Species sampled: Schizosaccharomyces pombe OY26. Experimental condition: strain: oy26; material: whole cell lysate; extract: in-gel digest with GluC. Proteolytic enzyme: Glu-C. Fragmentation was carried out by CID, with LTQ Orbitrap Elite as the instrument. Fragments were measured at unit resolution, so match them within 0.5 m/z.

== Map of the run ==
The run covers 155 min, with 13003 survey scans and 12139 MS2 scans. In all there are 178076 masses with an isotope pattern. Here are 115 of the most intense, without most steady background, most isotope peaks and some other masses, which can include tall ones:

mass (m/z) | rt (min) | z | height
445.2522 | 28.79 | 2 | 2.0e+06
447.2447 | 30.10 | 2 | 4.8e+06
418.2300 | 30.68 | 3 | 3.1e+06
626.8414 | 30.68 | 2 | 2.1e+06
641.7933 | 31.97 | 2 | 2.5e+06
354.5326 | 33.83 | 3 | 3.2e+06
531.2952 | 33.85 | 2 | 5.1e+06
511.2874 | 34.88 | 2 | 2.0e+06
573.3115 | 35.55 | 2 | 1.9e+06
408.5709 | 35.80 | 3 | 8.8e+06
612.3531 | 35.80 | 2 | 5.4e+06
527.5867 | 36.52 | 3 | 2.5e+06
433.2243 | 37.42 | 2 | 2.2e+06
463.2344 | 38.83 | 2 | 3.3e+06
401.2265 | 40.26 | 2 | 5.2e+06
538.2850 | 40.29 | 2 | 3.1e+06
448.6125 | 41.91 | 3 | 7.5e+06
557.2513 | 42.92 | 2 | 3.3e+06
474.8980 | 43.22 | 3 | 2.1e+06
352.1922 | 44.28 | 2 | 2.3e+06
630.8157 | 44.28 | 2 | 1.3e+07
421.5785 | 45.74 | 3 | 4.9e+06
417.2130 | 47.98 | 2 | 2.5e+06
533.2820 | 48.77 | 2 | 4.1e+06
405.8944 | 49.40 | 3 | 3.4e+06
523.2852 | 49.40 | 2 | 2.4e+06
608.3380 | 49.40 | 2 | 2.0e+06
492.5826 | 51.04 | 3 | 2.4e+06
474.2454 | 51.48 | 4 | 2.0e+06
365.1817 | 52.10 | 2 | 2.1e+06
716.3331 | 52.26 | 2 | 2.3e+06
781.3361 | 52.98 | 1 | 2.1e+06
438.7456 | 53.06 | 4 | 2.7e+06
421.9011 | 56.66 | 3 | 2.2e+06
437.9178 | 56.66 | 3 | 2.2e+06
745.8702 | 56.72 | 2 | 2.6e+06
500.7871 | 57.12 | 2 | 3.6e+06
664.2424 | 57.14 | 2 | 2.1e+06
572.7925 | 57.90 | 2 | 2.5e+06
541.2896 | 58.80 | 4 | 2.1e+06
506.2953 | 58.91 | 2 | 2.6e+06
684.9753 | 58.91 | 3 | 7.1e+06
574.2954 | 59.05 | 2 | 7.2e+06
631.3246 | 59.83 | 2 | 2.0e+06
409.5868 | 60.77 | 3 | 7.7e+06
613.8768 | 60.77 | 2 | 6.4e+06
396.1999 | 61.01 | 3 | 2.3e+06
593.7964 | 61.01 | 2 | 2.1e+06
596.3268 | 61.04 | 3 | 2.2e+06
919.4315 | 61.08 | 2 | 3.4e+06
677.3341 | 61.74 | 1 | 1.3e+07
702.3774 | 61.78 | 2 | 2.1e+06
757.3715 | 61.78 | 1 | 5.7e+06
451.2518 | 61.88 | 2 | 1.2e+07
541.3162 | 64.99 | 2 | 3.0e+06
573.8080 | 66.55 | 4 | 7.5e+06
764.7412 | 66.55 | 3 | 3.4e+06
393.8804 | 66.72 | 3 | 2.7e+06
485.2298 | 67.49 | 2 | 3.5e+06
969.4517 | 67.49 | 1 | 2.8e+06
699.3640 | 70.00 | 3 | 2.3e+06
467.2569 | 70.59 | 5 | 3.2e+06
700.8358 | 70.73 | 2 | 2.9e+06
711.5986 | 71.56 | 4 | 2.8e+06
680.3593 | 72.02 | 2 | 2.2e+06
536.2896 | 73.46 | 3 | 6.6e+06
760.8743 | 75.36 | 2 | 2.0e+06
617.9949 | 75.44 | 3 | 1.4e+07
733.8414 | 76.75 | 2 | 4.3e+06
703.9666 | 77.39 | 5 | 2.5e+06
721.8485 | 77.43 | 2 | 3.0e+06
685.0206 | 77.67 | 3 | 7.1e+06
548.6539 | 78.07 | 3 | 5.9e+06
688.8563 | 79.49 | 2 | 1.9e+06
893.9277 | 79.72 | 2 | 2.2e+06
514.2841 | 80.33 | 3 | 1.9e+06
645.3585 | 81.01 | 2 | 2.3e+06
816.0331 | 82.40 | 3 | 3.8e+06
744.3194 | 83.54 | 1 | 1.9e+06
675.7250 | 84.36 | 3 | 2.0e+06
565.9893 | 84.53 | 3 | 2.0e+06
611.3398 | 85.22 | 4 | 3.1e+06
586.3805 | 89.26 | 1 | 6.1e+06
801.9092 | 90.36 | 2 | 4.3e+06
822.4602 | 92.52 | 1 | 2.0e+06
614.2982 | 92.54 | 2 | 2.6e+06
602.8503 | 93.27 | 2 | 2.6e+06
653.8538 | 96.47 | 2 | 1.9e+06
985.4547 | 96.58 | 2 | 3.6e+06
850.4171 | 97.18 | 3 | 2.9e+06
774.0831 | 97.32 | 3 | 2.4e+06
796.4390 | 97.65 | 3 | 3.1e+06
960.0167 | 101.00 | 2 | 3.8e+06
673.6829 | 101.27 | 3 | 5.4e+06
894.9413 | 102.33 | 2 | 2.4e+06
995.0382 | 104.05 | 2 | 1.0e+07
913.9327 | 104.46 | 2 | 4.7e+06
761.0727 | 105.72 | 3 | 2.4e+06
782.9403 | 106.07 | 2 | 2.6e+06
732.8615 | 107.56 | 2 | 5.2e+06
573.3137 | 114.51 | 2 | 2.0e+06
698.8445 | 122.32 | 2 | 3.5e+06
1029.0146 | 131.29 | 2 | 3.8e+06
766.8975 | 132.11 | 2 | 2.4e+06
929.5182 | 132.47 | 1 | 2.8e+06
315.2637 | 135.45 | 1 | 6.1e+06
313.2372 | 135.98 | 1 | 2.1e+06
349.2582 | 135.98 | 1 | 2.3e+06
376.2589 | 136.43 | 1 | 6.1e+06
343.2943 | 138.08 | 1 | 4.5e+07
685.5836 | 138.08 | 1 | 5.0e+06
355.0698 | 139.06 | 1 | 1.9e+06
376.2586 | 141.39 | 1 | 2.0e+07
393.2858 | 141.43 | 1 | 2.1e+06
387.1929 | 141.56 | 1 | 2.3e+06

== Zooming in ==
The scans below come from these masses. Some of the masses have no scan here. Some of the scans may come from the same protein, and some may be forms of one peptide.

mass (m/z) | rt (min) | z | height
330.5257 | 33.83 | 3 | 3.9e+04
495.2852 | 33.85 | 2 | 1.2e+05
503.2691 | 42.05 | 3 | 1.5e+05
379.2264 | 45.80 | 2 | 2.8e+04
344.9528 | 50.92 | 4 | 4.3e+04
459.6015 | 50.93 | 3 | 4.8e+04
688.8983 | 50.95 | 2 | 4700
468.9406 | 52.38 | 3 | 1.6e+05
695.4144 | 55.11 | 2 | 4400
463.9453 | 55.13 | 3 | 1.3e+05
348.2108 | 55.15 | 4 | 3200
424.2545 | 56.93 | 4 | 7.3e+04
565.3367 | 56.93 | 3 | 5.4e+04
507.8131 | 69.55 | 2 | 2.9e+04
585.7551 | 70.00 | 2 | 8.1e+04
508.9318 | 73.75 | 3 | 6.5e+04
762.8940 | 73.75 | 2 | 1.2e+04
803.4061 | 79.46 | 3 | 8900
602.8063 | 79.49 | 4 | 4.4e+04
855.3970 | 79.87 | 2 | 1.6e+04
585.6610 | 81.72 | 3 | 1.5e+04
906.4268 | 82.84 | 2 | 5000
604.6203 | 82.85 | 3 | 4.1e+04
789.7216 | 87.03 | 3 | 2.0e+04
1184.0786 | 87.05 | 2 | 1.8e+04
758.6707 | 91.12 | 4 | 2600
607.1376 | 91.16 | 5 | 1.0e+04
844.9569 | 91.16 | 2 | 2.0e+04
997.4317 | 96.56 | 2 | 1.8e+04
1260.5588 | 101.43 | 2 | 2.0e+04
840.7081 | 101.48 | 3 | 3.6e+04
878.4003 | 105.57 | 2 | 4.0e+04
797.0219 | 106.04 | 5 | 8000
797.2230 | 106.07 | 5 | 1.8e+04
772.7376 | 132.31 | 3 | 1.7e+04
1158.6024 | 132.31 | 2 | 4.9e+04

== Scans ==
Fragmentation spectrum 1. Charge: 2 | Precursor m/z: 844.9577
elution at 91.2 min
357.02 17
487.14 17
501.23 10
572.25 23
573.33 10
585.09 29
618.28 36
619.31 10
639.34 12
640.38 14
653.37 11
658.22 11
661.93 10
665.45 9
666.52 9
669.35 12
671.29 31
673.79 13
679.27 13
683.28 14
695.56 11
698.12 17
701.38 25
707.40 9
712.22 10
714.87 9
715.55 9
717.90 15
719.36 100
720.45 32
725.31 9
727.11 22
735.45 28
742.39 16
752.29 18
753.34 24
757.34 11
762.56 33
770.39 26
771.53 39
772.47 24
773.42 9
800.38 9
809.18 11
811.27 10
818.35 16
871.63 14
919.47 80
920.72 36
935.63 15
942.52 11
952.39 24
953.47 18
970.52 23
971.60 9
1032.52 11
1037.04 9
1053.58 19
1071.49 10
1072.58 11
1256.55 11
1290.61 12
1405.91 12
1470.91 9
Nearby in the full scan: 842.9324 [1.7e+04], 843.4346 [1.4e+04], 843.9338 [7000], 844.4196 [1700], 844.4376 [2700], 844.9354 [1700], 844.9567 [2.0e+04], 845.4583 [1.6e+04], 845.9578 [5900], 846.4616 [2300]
Hits:
1) GLIDGSNITVTGKTLAE [very high]
Source protein: Dihydroxy-acid dehydratase, mitochondrial (SPAC17G8.06c, Q10318)
Fragment assignments: y6 = 618.28, y6 iso1 = 619.31, b7-H2O = 639.34, y7-H2O = 701.38, y7 = 719.36, y7 iso1 = 720.45, a8 = 742.39, b8-H2O = 752.29, b8-NH3 = 753.34, b16-H2O++ = 762.56, b8 = 770.39, b16++ = 771.53, y8-H2O = 800.38, y8 = 818.35, y9 = 919.47, a10 = 942.52, b10-H2O = 952.39, b10 = 970.52, b10 iso1 = 971.60, y10 = 1032.52, b11-H2O = 1053.58, b11 = 1071.49, b13 = 1256.55, y13 = 1290.61, b15 = 1470.91

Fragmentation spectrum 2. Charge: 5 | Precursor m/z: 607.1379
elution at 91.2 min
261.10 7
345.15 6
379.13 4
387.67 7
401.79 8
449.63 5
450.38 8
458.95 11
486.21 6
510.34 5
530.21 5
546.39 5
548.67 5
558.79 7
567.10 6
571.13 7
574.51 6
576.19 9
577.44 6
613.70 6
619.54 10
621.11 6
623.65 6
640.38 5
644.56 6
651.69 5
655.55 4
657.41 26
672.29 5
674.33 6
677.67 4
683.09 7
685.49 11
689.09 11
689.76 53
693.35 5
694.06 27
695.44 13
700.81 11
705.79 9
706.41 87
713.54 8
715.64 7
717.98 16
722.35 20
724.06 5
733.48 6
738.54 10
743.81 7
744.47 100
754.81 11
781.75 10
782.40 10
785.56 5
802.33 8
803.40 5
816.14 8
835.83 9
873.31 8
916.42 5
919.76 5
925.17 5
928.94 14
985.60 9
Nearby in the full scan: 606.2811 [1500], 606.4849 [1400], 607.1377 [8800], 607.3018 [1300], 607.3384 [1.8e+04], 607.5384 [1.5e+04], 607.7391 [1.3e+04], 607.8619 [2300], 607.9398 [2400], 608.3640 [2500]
Hits:
1) QRYQLLNPSASALRQHALLKWAPQLE [high]
Source protein: Probable glutamine--tRNA ligase (qrs1, Q9Y7Y8)
Fragment assignments: y2 = 261.10, b6++ = 401.79, b7++ = 458.95, y4 = 486.21, b4 = 576.19, b5-NH3 = 672.29, y19+++ = 706.41, b13++ = 722.35, y20+++ = 744.47, y21+++ = 781.75, b6 = 802.33, b6 iso1 = 803.40, b7 = 916.42

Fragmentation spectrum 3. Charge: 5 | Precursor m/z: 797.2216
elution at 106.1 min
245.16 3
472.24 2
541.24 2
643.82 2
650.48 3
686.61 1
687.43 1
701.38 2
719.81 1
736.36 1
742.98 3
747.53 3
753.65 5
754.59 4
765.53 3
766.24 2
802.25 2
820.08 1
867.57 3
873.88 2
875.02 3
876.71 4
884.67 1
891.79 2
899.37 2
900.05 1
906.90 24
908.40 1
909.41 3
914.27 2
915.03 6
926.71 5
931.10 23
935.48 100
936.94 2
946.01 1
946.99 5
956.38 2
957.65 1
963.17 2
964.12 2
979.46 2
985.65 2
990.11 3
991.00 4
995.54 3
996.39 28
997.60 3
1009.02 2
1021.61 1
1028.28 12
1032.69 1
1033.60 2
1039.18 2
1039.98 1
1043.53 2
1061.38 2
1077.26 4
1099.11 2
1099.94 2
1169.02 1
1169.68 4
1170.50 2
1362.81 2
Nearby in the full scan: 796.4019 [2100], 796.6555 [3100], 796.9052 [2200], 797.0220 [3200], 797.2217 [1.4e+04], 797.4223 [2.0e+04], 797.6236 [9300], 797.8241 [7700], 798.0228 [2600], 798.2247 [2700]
Hits:
1) VVLKNSIIEPGIYDLIKSAPWPKTDSSAGVDKAENPE selected as M+1 [low]
2) VVLKN(+0.98)SIIEPGIYDLIKSAPWPKTDSSAGVDKAENPE [very low]
Source protein: Probable glutamine--tRNA ligase (qrs1, Q9Y7Y8), if the peptide is right
Fragment assignments under the best match: y2 = 245.16, b8 = 867.57, y25+++ = 906.90, y19-H2O++ = 991.00, y20++ = 1043.53

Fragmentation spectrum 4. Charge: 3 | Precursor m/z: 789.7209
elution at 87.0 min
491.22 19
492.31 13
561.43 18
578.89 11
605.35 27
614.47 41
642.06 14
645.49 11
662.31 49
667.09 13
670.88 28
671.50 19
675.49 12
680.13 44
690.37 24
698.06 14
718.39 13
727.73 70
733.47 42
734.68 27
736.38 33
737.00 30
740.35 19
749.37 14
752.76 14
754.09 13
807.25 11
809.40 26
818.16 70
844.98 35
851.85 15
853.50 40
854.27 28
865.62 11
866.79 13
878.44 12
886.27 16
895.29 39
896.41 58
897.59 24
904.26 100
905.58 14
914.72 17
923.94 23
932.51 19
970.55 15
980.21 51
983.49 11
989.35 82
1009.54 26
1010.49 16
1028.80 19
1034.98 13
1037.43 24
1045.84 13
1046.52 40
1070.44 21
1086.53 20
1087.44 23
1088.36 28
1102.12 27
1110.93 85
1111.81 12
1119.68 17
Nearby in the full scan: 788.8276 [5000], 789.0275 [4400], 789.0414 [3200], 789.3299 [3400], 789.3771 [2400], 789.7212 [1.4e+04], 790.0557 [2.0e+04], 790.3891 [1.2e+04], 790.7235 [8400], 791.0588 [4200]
Hits:
1) TITGPKSQGASQAMLYATGLNEE [very high]
Source protein: Dihydroxy-acid dehydratase, mitochondrial (SPAC17G8.06c, Q10318)
Fragment assignments: y5 = 561.43, b12++ = 578.89, b13++ = 614.47, y6 = 662.31, b14++ = 680.13, y7 = 733.47, b15++ = 736.38, b16++ = 818.16, b17++ = 853.50, y8-H2O = 878.44, y8 = 896.41, y8 iso1 = 897.59, b18++ = 904.26, b19++ = 932.51, b20-H2O++ = 980.21, b20++ = 989.35, y9 = 1009.54, y9 iso1 = 1010.49, b21++ = 1046.52, b22++ = 1110.93

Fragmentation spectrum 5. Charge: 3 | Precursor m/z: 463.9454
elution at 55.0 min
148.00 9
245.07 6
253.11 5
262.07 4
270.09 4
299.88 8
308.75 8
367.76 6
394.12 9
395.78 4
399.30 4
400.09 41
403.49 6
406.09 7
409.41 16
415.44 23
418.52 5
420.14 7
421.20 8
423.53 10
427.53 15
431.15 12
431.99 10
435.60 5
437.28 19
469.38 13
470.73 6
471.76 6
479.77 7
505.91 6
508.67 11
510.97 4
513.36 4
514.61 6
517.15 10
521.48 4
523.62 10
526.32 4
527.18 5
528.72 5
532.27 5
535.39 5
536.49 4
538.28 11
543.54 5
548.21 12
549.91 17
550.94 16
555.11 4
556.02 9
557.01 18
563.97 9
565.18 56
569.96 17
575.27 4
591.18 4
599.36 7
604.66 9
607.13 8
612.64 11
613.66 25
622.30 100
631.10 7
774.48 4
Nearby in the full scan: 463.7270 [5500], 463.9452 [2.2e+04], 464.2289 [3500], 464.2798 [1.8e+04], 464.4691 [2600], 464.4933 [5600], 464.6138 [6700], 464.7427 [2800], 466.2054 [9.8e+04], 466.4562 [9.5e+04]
Hits:
1) LRAKFTKIGLNE [very high]
Source protein: Probable glutamine--tRNA ligase (qrs1, Q9Y7Y8)
Fragment assignments: y1 = 148.00, y2-NH3 = 245.07, b2-NH3 = 253.11, y2 = 262.07, b2 = 270.09, b5++ = 308.75, b7++ = 423.53, b4 = 469.38, b8++ = 479.77, b9++ = 508.67, b10-H2O++ = 556.02, b10++ = 565.18, b5-NH3 = 599.36, b11++ = 622.30, y7 = 774.48

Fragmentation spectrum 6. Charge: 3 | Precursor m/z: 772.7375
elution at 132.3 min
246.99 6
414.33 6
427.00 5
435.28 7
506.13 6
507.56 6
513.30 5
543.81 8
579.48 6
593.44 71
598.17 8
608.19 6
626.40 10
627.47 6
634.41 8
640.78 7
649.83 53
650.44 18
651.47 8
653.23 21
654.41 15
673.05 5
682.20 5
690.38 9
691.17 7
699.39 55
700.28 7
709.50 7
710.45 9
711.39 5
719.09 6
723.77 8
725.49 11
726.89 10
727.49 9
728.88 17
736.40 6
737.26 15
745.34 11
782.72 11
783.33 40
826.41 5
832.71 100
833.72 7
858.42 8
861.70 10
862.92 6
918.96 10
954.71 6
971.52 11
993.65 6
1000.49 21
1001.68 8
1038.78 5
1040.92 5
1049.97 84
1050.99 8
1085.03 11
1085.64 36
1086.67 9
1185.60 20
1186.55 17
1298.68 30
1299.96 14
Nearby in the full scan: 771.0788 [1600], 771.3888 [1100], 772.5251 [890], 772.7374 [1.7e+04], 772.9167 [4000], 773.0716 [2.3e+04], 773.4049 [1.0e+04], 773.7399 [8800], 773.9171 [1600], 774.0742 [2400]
Hits:
1) TGVGVVLTPEQIEQLVGDYVAE [high]
Source protein: Probable glutamine--tRNA ligase (qrs1, Q9Y7Y8)
Fragment assignments: b5 = 414.33, b6 = 513.30, b12++ = 598.17, b7 = 626.40, y6 = 653.23, a8 = 699.39, b8-H2O = 709.50, b14++ = 726.89, b8 = 727.49, b15++ = 783.33, b16++ = 832.71, b18++ = 918.96, y9 = 993.65, b19++ = 1000.49, b20++ = 1049.97, b21++ = 1085.03

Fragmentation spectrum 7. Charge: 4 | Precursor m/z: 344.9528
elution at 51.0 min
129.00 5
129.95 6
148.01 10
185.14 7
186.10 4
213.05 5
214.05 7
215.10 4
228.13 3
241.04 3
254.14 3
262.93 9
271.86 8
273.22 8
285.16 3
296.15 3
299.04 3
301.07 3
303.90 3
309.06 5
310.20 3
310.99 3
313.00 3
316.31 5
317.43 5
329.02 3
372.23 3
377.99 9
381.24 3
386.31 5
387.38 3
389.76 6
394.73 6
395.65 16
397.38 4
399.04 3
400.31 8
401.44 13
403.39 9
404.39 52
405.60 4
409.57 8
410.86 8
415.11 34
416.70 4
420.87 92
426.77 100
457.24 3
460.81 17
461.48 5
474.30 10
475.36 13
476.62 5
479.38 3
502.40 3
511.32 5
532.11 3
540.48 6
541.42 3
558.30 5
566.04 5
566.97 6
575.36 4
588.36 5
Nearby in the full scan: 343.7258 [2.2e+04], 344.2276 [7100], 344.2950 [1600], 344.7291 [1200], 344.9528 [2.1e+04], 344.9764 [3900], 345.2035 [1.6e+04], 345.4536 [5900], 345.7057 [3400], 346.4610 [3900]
Hits:
1) VKQTLDRKFLE [very high]
Source protein: Probable glutamine--tRNA ligase (qrs1, Q9Y7Y8)
Fragment assignments: y1 = 148.01, b2 = 228.13, y6++ = 404.39, b10+++ = 410.86, y10+++ = 426.77, b4 = 457.24, y7++ = 460.81

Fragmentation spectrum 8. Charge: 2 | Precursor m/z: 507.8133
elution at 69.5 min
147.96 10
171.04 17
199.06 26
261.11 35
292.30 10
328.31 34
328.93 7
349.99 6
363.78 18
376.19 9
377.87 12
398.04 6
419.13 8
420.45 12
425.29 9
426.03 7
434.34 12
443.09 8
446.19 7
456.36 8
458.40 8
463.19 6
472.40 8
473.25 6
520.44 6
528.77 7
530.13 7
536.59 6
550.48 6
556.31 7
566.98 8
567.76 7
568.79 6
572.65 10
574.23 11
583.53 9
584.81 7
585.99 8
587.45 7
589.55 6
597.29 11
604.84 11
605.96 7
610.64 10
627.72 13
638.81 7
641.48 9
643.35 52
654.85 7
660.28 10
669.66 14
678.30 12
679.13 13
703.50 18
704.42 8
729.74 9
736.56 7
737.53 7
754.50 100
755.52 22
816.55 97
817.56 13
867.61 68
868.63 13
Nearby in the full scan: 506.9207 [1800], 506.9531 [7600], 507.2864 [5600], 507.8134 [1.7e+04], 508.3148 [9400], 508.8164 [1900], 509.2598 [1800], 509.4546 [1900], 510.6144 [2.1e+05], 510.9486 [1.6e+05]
Hits:
1) VVLKNSIIE [very high]
Source protein: Probable glutamine--tRNA ligase (qrs1, Q9Y7Y8)
Fragment assignments: y1 = 147.96, a2 = 171.04, b2 = 199.06, y2 = 261.11, b7++ = 377.87, y8++ = 458.40, b6 = 641.48, y6 = 703.50, y6 iso1 = 704.42, b7-H2O = 736.56, b7 = 754.50, b7 iso1 = 755.52, y7 = 816.55, y7 iso1 = 817.56, b8 = 867.61, b8 iso1 = 868.63

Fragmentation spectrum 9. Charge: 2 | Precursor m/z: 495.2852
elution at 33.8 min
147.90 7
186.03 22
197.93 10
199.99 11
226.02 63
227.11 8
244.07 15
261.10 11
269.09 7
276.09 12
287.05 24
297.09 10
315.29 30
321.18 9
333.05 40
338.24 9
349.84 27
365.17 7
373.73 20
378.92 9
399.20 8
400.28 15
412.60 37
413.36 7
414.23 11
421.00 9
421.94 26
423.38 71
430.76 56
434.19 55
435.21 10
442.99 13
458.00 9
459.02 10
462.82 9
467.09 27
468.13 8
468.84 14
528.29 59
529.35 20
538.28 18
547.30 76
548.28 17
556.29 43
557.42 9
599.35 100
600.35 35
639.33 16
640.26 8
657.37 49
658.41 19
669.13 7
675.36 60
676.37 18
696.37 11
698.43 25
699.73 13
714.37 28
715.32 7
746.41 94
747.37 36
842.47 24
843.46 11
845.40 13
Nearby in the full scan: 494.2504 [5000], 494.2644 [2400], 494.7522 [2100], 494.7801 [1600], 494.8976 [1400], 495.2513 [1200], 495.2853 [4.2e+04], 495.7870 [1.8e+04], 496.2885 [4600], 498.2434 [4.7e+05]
Hits:
1) GSVAKITGKE [very high]
Source protein: Dihydroxy-acid dehydratase, mitochondrial (SPAC17G8.06c, Q10318)
Fragment assignments: y1 = 147.90, b3-H2O = 226.02, b3 = 244.07, y2 = 276.09, a4 = 287.05, b4-H2O = 297.09, y3 = 333.05, y6++ = 338.24, y7++ = 373.73, y8++ = 423.38, y4 = 434.19, y4 iso1 = 435.21, b6-H2O = 538.28, y5 = 547.30, y5 iso1 = 548.28, b6 = 556.29, b6 iso1 = 557.42, b7-H2O = 639.33, b7 = 657.37, b7 iso1 = 658.41, y6 = 675.36, y6 iso1 = 676.37, b8-H2O = 696.37, b8 = 714.37, b8 iso1 = 715.32, y7 = 746.41, y7 iso1 = 747.37, b9 = 842.47, b9 iso1 = 843.46, y8 = 845.40

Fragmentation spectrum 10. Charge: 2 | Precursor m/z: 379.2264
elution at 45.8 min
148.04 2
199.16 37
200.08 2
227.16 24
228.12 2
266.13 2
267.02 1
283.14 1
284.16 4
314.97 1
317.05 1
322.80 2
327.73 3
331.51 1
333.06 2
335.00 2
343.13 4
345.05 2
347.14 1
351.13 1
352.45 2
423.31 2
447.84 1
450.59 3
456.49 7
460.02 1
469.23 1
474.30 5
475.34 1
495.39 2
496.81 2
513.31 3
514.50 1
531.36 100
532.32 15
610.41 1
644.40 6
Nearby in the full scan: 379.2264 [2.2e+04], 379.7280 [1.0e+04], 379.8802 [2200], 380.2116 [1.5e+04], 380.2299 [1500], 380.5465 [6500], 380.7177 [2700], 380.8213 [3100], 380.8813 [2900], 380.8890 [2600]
Hits:
1) LLGPKTE [moderate]
Source protein: Probable glutamine--tRNA ligase (qrs1, Q9Y7Y8), if the peptide is right
Fragment assignments: a2 = 199.16, b2 = 227.16, b3 = 284.16, y6++ = 322.80, y4 = 474.30, y4 iso1 = 475.34, y5-H2O = 513.31, y5-H2O iso1 = 514.50, y5 = 531.36, y5 iso1 = 532.32, y6 = 644.40

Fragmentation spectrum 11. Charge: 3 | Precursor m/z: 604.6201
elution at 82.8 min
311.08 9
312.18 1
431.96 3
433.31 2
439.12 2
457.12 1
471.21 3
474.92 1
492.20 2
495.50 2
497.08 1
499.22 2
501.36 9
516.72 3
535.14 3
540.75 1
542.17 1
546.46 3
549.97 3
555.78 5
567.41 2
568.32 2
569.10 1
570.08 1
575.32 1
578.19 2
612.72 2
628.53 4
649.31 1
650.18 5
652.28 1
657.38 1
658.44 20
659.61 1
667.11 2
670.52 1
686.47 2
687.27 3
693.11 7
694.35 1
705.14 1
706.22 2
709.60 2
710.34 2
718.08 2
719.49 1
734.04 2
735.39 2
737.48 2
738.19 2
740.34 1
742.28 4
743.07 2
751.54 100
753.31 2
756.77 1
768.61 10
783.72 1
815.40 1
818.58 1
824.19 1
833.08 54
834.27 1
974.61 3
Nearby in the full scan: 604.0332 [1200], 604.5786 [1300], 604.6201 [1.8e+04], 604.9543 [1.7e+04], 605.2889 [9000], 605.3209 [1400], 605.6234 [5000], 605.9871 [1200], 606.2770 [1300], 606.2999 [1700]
Hits:
1) DMKKPQVGIASC(+57.02)WYE [high]
Source protein: Dihydroxy-acid dehydratase, mitochondrial (SPAC17G8.06c, Q10318)
Fragment assignments: y2 = 311.08, b13+++ = 501.36, b10++ = 535.14, b12++ = 658.44, b13++ = 751.54, b14++ = 833.08

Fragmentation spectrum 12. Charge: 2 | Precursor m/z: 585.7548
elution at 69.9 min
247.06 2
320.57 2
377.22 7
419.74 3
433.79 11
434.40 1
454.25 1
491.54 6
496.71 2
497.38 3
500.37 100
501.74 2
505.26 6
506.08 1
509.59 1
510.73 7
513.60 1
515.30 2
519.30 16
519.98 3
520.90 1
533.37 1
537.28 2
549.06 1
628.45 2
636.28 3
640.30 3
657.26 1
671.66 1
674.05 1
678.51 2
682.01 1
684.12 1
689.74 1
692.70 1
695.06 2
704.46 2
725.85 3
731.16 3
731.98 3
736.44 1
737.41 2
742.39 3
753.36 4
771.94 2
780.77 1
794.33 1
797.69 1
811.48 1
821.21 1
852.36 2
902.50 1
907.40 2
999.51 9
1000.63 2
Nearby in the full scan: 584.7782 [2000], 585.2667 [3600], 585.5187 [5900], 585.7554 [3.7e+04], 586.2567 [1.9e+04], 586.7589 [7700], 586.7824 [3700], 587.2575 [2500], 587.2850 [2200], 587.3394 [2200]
Hits:
1) GNPC(+57.02)NMHLLD [very high]
Source protein: Dihydroxy-acid dehydratase, mitochondrial (SPAC17G8.06c, Q10318)
Fragment assignments: y2 = 247.06, y4 = 497.38, y8++ = 500.37, b9++ = 519.30, y6 = 742.39, b8-NH3 = 907.40, y8 = 999.51, y8 iso1 = 1000.63

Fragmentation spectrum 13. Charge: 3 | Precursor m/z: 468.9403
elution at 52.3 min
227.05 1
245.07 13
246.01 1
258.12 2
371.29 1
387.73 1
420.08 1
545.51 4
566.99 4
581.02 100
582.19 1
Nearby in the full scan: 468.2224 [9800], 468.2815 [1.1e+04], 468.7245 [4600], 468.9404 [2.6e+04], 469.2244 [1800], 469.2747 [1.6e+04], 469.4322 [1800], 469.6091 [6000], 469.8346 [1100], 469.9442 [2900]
Hits:
1) GHLRVLRGSLAPE [low]
Source protein: Dihydroxy-acid dehydratase, mitochondrial (SPAC17G8.06c, Q10318), if the peptide is right
Fragment assignments: y2 = 245.07, b11++ = 581.02

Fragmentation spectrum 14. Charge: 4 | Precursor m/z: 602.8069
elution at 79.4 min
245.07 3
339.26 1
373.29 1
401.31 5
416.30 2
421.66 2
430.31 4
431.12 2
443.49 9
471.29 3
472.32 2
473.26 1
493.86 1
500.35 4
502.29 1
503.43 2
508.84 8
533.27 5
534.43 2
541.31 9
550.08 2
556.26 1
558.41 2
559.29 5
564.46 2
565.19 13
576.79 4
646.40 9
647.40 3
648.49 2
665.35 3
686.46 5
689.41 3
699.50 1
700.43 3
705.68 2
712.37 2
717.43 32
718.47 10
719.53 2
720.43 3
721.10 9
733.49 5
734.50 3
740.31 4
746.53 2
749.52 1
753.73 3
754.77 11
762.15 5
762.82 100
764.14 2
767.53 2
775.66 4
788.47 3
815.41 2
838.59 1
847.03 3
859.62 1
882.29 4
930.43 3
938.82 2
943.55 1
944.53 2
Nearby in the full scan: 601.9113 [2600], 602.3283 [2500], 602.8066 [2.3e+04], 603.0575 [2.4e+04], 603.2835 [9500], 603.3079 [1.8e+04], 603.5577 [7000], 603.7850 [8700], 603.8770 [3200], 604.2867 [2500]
Hits:
1) TRLFNNLFKC(+57.02)DNPAALKEQE [very high]
Source protein: Probable glutamine--tRNA ligase (qrs1, Q9Y7Y8)
Fragment assignments: b7++ = 430.31, y8++ = 443.49, b12+++ = 508.84, y4 = 533.27, y4 iso1 = 534.43, b13+++ = 541.31, y5 = 646.40, y5 iso1 = 647.40, y6-NH3 = 700.43, y6 = 717.43, y6 iso1 = 718.47, b6 = 746.53, b19+++ = 754.77, b12++ = 762.82, y13++ = 775.66, y7 = 788.47

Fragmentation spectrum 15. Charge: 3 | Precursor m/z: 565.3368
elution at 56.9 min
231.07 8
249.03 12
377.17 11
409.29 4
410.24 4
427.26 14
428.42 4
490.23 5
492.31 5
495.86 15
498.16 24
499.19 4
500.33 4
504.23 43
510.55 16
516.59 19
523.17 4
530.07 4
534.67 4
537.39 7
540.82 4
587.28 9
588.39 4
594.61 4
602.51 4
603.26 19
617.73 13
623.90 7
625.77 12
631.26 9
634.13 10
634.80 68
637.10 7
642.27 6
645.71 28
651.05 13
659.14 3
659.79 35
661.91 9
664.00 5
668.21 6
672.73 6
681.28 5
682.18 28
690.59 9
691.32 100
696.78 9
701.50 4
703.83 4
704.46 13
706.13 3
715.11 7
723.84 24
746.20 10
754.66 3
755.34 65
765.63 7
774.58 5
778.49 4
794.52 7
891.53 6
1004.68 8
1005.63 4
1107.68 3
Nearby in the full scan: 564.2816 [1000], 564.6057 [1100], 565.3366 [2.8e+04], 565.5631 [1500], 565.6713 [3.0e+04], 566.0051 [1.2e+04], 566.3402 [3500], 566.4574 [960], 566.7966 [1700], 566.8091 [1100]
Hits:
1) GQKIIRPLSNPIKTE [very high]
Source protein: Dihydroxy-acid dehydratase, mitochondrial (SPAC17G8.06c, Q10318)
Fragment assignments: y2-H2O = 231.07, y2 = 249.03, y3 = 377.17, b4-H2O = 409.29, b4-NH3 = 410.24, b4 = 427.26, b4 iso1 = 428.42, y4 = 490.23, b14+++ = 516.59, y5 = 587.28, y5 iso1 = 588.39, b11++ = 603.26, y11++ = 634.80, b12++ = 659.79, y12++ = 691.32, y6 = 701.50, b13++ = 723.84, y13++ = 755.34, b10 = 1107.68

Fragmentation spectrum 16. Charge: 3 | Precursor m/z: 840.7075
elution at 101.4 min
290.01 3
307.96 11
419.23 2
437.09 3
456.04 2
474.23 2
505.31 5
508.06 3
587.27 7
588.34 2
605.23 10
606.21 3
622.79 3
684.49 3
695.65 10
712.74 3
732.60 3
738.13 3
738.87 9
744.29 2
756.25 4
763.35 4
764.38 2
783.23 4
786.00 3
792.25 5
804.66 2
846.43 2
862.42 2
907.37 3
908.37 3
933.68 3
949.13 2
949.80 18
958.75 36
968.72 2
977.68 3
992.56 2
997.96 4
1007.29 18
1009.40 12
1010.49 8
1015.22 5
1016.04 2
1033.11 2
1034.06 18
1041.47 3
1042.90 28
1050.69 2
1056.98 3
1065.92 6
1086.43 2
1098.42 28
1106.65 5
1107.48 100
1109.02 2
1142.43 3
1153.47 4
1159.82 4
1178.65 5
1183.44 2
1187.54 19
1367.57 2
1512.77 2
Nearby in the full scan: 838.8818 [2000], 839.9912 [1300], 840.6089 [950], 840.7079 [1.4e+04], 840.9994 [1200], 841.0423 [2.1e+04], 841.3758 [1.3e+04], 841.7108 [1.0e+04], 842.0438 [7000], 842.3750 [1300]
Hits:
1) AMGMTLPGSSSYLAGSPEKFAEC(+57.02)E [very high]
Source protein: Dihydroxy-acid dehydratase, mitochondrial (SPAC17G8.06c, Q10318)
Fragment assignments: y2-H2O = 290.01, y2 = 307.96, y3 = 437.09, b5-H2O = 474.23, y8++ = 505.31, y4 = 508.06, b6-H2O = 587.27, b6-H2O iso1 = 588.34, b6 = 605.23, b6 iso1 = 606.21, b15++ = 712.74, b16++ = 756.25, y6 = 783.23, b9 = 846.43, y18-H2O++ or y18-NH3++ = 949.80, y18++ = 958.75, b20++ = 1007.29, y8 = 1009.40, y8 iso1 = 1010.49, y19++ = 1015.22, b21++ = 1042.90, b22-NH3++ or b22-H2O++ = 1098.42, b22++ = 1107.48, y10 = 1153.47, y22++ = 1159.82, b12 = 1183.44, b14 = 1367.57

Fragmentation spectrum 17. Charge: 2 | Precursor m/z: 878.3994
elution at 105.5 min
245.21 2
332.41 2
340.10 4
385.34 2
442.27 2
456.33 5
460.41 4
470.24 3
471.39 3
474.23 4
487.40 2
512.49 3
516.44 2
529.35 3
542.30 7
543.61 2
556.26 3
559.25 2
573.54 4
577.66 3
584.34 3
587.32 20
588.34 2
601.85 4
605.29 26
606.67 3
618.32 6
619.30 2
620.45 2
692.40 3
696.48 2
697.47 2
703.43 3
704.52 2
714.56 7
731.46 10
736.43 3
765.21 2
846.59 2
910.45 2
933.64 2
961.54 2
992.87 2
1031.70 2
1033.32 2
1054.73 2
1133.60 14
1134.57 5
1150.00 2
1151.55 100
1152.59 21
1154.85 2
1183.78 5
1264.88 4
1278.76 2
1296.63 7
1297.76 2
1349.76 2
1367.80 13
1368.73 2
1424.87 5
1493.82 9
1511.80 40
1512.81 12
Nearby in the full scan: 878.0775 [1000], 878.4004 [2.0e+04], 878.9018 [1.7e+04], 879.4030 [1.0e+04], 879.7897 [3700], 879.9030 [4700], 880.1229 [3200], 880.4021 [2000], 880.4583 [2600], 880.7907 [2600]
Against scan 16, the neutral mass is about 764.32 Da lighter. Shared peaks include that scan's b6, b9, b12 and b14. Moved by the same mass: that scan's y8 to 245.21 (y2 here).
Hits:
1) AMGMTLPGSSSYLAGSPE [very high]
Source protein: Dihydroxy-acid dehydratase, mitochondrial (SPAC17G8.06c, Q10318)
Fragment assignments: y2 = 245.21, y3 = 332.41, y5-H2O = 442.27, y5 = 460.41, b5-H2O = 474.23, y6 = 573.54, b6-H2O = 587.32, b6-H2O iso1 = 588.34, b6 = 605.29, a8 = 731.46, y7 = 736.43, b9 = 846.59, b10 = 933.64, y12-H2O = 1133.60, y12-H2O iso1 = 1134.57, y12 = 1151.55, y12 iso1 = 1152.59, b12 = 1183.78, y13 = 1264.88, b13-H2O = 1278.76, b13 = 1296.63, b13 iso1 = 1297.76, b14-H2O = 1349.76, b14 = 1367.80, b14 iso1 = 1368.73, b15 = 1424.87, b16-H2O = 1493.82, b16 = 1511.80, b16 iso1 = 1512.81

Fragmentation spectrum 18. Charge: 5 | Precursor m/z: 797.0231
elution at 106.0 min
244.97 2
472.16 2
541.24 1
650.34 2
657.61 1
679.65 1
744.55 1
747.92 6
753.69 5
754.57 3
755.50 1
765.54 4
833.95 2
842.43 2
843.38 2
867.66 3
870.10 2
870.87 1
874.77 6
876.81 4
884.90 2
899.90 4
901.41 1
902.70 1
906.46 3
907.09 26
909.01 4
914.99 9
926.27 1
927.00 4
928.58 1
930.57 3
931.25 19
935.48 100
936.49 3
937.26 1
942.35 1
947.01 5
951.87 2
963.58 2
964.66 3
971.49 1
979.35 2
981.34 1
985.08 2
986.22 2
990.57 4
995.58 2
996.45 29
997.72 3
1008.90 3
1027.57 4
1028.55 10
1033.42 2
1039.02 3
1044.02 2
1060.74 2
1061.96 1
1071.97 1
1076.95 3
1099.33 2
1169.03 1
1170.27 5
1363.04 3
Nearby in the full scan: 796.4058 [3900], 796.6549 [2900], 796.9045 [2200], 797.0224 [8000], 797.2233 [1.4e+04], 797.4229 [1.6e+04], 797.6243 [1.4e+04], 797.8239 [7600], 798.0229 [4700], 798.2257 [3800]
Hits:
1) VVLKNSIIEPGIYDLIKSAPWPKTDSSAGVDKAENPE [high]
Source protein: Probable glutamine--tRNA ligase (qrs1, Q9Y7Y8)
Fragment assignments: y2 = 244.97, b8 = 867.66, y25+++ = 907.09, y18++ = 964.66, b9 = 996.45, y29+++ = 1039.02

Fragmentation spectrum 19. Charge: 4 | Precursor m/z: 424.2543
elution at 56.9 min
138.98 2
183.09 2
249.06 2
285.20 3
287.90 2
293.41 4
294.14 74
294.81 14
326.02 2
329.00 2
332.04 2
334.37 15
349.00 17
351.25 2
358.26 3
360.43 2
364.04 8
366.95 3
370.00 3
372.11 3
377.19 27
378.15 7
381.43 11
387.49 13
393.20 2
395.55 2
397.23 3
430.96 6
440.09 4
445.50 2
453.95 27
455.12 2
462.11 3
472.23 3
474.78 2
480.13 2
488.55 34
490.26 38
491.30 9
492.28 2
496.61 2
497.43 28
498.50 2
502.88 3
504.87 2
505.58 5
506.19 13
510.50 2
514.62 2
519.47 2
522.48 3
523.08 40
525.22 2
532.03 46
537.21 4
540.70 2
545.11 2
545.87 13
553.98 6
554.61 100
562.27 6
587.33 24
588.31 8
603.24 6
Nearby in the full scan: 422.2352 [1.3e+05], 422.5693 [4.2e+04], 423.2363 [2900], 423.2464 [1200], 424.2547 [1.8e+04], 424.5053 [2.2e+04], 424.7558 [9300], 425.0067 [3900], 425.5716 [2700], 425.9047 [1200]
The same neutral mass as scan 15, at another charge and at about the same time. Shared peaks include scan 15's y3, y4 and y5.
Hits:
1) GQKIIRPLSNPIKTE [very high]
Source protein: Dihydroxy-acid dehydratase, mitochondrial (SPAC17G8.06c, Q10318)
Fragment assignments: y5++ = 294.14, b6++ = 349.00, y3 = 377.19, y3 iso1 = 378.15, b8++ = 453.95, b9-H2O++ = 488.55, y4 = 490.26, y4 iso1 = 491.30, b9++ = 497.43, b10++ = 554.61, y5 = 587.33, y5 iso1 = 588.31

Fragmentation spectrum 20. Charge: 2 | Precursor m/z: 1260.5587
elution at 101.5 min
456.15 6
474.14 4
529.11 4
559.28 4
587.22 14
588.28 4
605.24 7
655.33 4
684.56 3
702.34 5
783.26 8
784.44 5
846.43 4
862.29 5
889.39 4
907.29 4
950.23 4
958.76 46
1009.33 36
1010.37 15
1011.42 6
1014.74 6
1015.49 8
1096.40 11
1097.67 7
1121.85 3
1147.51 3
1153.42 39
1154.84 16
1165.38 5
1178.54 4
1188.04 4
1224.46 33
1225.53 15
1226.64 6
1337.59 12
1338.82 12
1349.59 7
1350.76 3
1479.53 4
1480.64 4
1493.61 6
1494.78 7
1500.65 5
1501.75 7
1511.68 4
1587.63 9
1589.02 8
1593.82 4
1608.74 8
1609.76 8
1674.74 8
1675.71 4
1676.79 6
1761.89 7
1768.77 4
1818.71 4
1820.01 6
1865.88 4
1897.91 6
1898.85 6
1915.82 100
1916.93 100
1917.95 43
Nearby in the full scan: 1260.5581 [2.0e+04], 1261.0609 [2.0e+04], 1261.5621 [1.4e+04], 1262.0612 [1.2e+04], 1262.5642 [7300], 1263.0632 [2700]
The same neutral mass as scan 16, at another charge and at about the same time. Recurring here: that scan's b6, b9, y6, y8, y10 and y18++.
Hits:
1) AMGMTLPGSSSYLAGSPEKFAEC(+57.02)E [very high]
Source protein: Dihydroxy-acid dehydratase, mitochondrial (SPAC17G8.06c, Q10318)
Fragment assignments: b5-H2O = 474.14, b6-H2O = 587.22, b6-H2O iso1 = 588.28, b6 = 605.24, b7 = 702.34, y6 = 783.26, b9 = 846.43, y18++ = 958.76, y8 = 1009.33, y8 iso1 = 1010.37, y9 = 1096.40, y10 = 1153.42, b12-H2O = 1165.38, y11 = 1224.46, y11 iso1 = 1225.53, y12 = 1337.59, b14-H2O = 1349.59, b14-H2O iso1 = 1350.76, b16-H2O = 1493.61, b16-H2O iso1 = 1494.78, y13 = 1500.65, b16 = 1511.68, y14 = 1587.63, b17 = 1608.74, b17 iso1 = 1609.76, y15 = 1674.74, y15 iso1 = 1675.71, y17 = 1818.71, b19 = 1865.88, y18-H2O = 1897.91, y18 = 1915.82, y18 iso1 = 1916.93

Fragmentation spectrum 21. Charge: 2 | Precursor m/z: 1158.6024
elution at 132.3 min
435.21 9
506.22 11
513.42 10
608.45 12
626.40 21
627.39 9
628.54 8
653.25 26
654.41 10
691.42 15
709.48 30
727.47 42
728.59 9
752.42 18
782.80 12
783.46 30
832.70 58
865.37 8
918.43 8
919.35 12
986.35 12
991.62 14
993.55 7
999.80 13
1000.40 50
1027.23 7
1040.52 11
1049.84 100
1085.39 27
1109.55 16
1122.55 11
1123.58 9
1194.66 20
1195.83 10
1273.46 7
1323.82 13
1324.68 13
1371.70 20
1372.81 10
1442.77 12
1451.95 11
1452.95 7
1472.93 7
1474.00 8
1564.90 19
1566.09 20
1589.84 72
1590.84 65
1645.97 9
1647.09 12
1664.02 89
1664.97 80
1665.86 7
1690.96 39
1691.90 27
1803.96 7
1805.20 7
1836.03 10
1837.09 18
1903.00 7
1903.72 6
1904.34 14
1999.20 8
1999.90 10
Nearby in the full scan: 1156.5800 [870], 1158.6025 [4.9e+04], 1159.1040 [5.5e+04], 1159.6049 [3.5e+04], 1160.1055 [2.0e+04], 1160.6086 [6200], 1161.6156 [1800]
The same neutral mass as scan 6, in a different charge state and at about the same time. Shared peaks include scan 6's b6, b7, b8, y6 and y9.
Hits:
1) TGVGVVLTPEQIEQLVGDYVAE [very high]
Source protein: Probable glutamine--tRNA ligase (qrs1, Q9Y7Y8)
Fragment assignments: b6 = 513.42, b7-H2O = 608.45, b7 = 626.40, b7 iso1 = 627.39, y6 = 653.25, y6 iso1 = 654.41, b8-H2O = 709.48, b8 = 727.47, b8 iso1 = 728.59, y7 = 752.42, y8 = 865.37, y9 = 993.55, y10 = 1122.55, y10 iso1 = 1123.58, b12 = 1194.66, b12 iso1 = 1195.83, b13 = 1323.82, b13 iso1 = 1324.68, b14 = 1451.95, b14 iso1 = 1452.95, b15 = 1564.90, b15 iso1 = 1566.09, y14 = 1589.84, y14 iso1 = 1590.84, b16-H2O = 1645.97, b16 = 1664.02, b16 iso1 = 1664.97, y15 = 1690.96, y15 iso1 = 1691.90, y16 = 1803.96, b18 = 1836.03, y17 = 1903.00, b19 = 1999.20

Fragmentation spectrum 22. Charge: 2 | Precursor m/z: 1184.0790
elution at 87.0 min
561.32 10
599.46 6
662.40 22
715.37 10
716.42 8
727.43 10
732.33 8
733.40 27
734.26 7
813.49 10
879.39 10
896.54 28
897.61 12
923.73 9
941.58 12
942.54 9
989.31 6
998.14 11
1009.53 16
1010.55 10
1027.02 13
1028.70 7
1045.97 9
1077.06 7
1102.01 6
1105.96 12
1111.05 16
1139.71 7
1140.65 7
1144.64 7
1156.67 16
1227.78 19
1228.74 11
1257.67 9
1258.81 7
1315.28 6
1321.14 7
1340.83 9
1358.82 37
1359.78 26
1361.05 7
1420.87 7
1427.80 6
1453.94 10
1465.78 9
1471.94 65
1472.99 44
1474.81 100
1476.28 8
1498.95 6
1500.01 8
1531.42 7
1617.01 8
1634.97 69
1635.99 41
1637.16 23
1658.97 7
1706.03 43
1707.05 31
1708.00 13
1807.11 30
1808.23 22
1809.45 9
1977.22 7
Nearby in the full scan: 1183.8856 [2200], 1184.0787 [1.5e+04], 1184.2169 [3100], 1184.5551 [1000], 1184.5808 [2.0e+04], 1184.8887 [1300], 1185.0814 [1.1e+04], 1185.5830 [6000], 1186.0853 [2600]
Same neutral mass as scan 4, at another charge and at about the same time. Shared peaks include that scan's y5, y6, y7, y8 and y9.
Hits:
1) TITGPKSQGASQAMLYATGLNEE [very high]
Source protein: Dihydroxy-acid dehydratase, mitochondrial (SPAC17G8.06c, Q10318)
Fragment assignments: y5 = 561.32, y6 = 662.40, y7-H2O = 715.37, y7 = 733.40, y7 iso1 = 734.26, b8 = 813.49, y8 = 896.54, y8 iso1 = 897.61, b10-H2O or b19-H2O++ = 923.73, b10 = 941.58, y19++ = 998.14, y9 = 1009.53, y9 iso1 = 1010.55, b11 = 1028.70, y21++ = 1077.06, b12-NH3 = 1139.71, y10 = 1140.65, b12 = 1156.67, b13 = 1227.78, b13 iso1 = 1228.74, b14-H2O = 1340.83, b14 = 1358.82, b14 iso1 = 1359.78, b15-H2O = 1453.94, b15 = 1471.94, b15 iso1 = 1472.99, b16-H2O = 1617.01, b16 = 1634.97, b16 iso1 = 1635.99, b17 = 1706.03, b17 iso1 = 1707.05, b18 = 1807.11, b18 iso1 = 1808.23, b20 = 1977.22

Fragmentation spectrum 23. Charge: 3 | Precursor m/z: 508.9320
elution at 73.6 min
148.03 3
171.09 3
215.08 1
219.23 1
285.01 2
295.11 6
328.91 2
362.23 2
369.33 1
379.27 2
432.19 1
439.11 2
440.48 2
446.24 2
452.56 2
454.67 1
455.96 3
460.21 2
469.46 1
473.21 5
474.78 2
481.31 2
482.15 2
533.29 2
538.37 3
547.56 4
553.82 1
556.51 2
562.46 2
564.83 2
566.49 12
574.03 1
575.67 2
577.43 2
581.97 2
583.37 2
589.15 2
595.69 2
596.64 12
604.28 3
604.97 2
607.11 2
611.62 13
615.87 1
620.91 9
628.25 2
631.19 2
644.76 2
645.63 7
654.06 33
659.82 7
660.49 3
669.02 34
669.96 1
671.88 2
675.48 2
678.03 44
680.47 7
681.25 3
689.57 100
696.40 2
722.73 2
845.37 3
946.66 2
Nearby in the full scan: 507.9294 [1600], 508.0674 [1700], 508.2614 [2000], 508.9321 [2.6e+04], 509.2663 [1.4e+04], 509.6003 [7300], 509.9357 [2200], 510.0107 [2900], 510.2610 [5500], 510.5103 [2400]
Hits:
1) GLNFTGKARVFDAE [very high]
Source protein: Dihydroxy-acid dehydratase, mitochondrial (SPAC17G8.06c, Q10318)
Fragment assignments: y1 = 148.03, b2 = 171.09, b3 = 285.01, b9++ = 473.21, y10-H2O++ = 538.37, y10++ = 547.56, b11++ = 596.64, y11-H2O++ = 611.62, y11++ = 620.91, b12++ = 654.06, y12-H2O++ = 669.02, y12++ = 678.03, b13-H2O++ = 680.47, b13++ = 689.57

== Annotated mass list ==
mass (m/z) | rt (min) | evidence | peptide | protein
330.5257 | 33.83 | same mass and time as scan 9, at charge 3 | GSVAKITGKE | SPAC17G8.06c
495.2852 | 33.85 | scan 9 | GSVAKITGKE | SPAC17G8.06c
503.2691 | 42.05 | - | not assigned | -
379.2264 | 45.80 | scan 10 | LLGPKTE (uncertain) | qrs1, if the peptide is right
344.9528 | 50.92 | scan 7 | VKQTLDRKFLE | qrs1
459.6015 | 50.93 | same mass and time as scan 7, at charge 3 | VKQTLDRKFLE | qrs1
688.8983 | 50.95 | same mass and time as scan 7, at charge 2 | VKQTLDRKFLE | qrs1
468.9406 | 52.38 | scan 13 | GHLRVLRGSLAPE (uncertain) | SPAC17G8.06c, if the peptide is right
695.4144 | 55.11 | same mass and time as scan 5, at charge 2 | LRAKFTKIGLNE | qrs1
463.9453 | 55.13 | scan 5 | LRAKFTKIGLNE | qrs1
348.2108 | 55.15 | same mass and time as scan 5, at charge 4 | LRAKFTKIGLNE | qrs1
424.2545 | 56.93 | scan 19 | GQKIIRPLSNPIKTE | SPAC17G8.06c
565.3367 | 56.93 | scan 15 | GQKIIRPLSNPIKTE | SPAC17G8.06c
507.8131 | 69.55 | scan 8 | VVLKNSIIE | qrs1
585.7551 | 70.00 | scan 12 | GNPC(+57.02)NMHLLD | SPAC17G8.06c
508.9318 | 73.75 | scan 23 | GLNFTGKARVFDAE | SPAC17G8.06c
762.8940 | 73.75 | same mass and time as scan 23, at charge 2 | GLNFTGKARVFDAE | SPAC17G8.06c
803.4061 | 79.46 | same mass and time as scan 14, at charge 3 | TRLFNNLFKC(+57.02)DNPAALKEQE | qrs1
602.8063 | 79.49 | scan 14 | TRLFNNLFKC(+57.02)DNPAALKEQE | qrs1
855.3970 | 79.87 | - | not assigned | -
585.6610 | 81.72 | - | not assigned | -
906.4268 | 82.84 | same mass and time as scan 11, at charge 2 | DMKKPQVGIASC(+57.02)WYE | SPAC17G8.06c
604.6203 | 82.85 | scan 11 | DMKKPQVGIASC(+57.02)WYE | SPAC17G8.06c
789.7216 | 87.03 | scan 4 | TITGPKSQGASQAMLYATGLNEE | SPAC17G8.06c
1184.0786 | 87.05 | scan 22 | TITGPKSQGASQAMLYATGLNEE | SPAC17G8.06c
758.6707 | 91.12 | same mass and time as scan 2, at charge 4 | QRYQLLNPSASALRQHALLKWAPQLE | qrs1
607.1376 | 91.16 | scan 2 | QRYQLLNPSASALRQHALLKWAPQLE | qrs1
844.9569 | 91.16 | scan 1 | GLIDGSNITVTGKTLAE | SPAC17G8.06c
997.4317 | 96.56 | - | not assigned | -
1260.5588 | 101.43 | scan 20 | AMGMTLPGSSSYLAGSPEKFAEC(+57.02)E | SPAC17G8.06c
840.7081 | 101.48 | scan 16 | AMGMTLPGSSSYLAGSPEKFAEC(+57.02)E | SPAC17G8.06c
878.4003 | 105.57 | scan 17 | AMGMTLPGSSSYLAGSPE | SPAC17G8.06c
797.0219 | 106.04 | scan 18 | VVLKNSIIEPGIYDLIKSAPWPKTDSSAGVDKAENPE | qrs1
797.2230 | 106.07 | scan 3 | VVLKNSIIEPGIYDLIKSAPWPKTDSSAGVDKAENPE selected as M+1 (uncertain) | qrs1, if the peptide is right
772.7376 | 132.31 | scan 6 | TGVGVVLTPEQIEQLVGDYVAE | qrs1
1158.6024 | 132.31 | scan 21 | TGVGVVLTPEQIEQLVGDYVAE | qrs1

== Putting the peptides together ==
- Scans 1, 4, 9, 11, 12, 15, 16, 17, 19, 20, 22 and 23: 9 peptides of Dihydroxy-acid dehydratase, mitochondrial (SPAC17G8.06c, Q10318). These scans cover residues 43-90, 247-270, 372-388, 399-413 and 427-450 of its 598 residues. Scan 13 may belong here too.
- Scans 2, 5, 6, 7, 8, 14, 18 and 21: 7 peptides of Probable glutamine--tRNA ligase (qrs1, Q9Y7Y8). These scans cover residues 8-19, 116-137, 145-181, 704-723 and 734-770 of its 811 residues. Scans 3 and 10 may belong here too.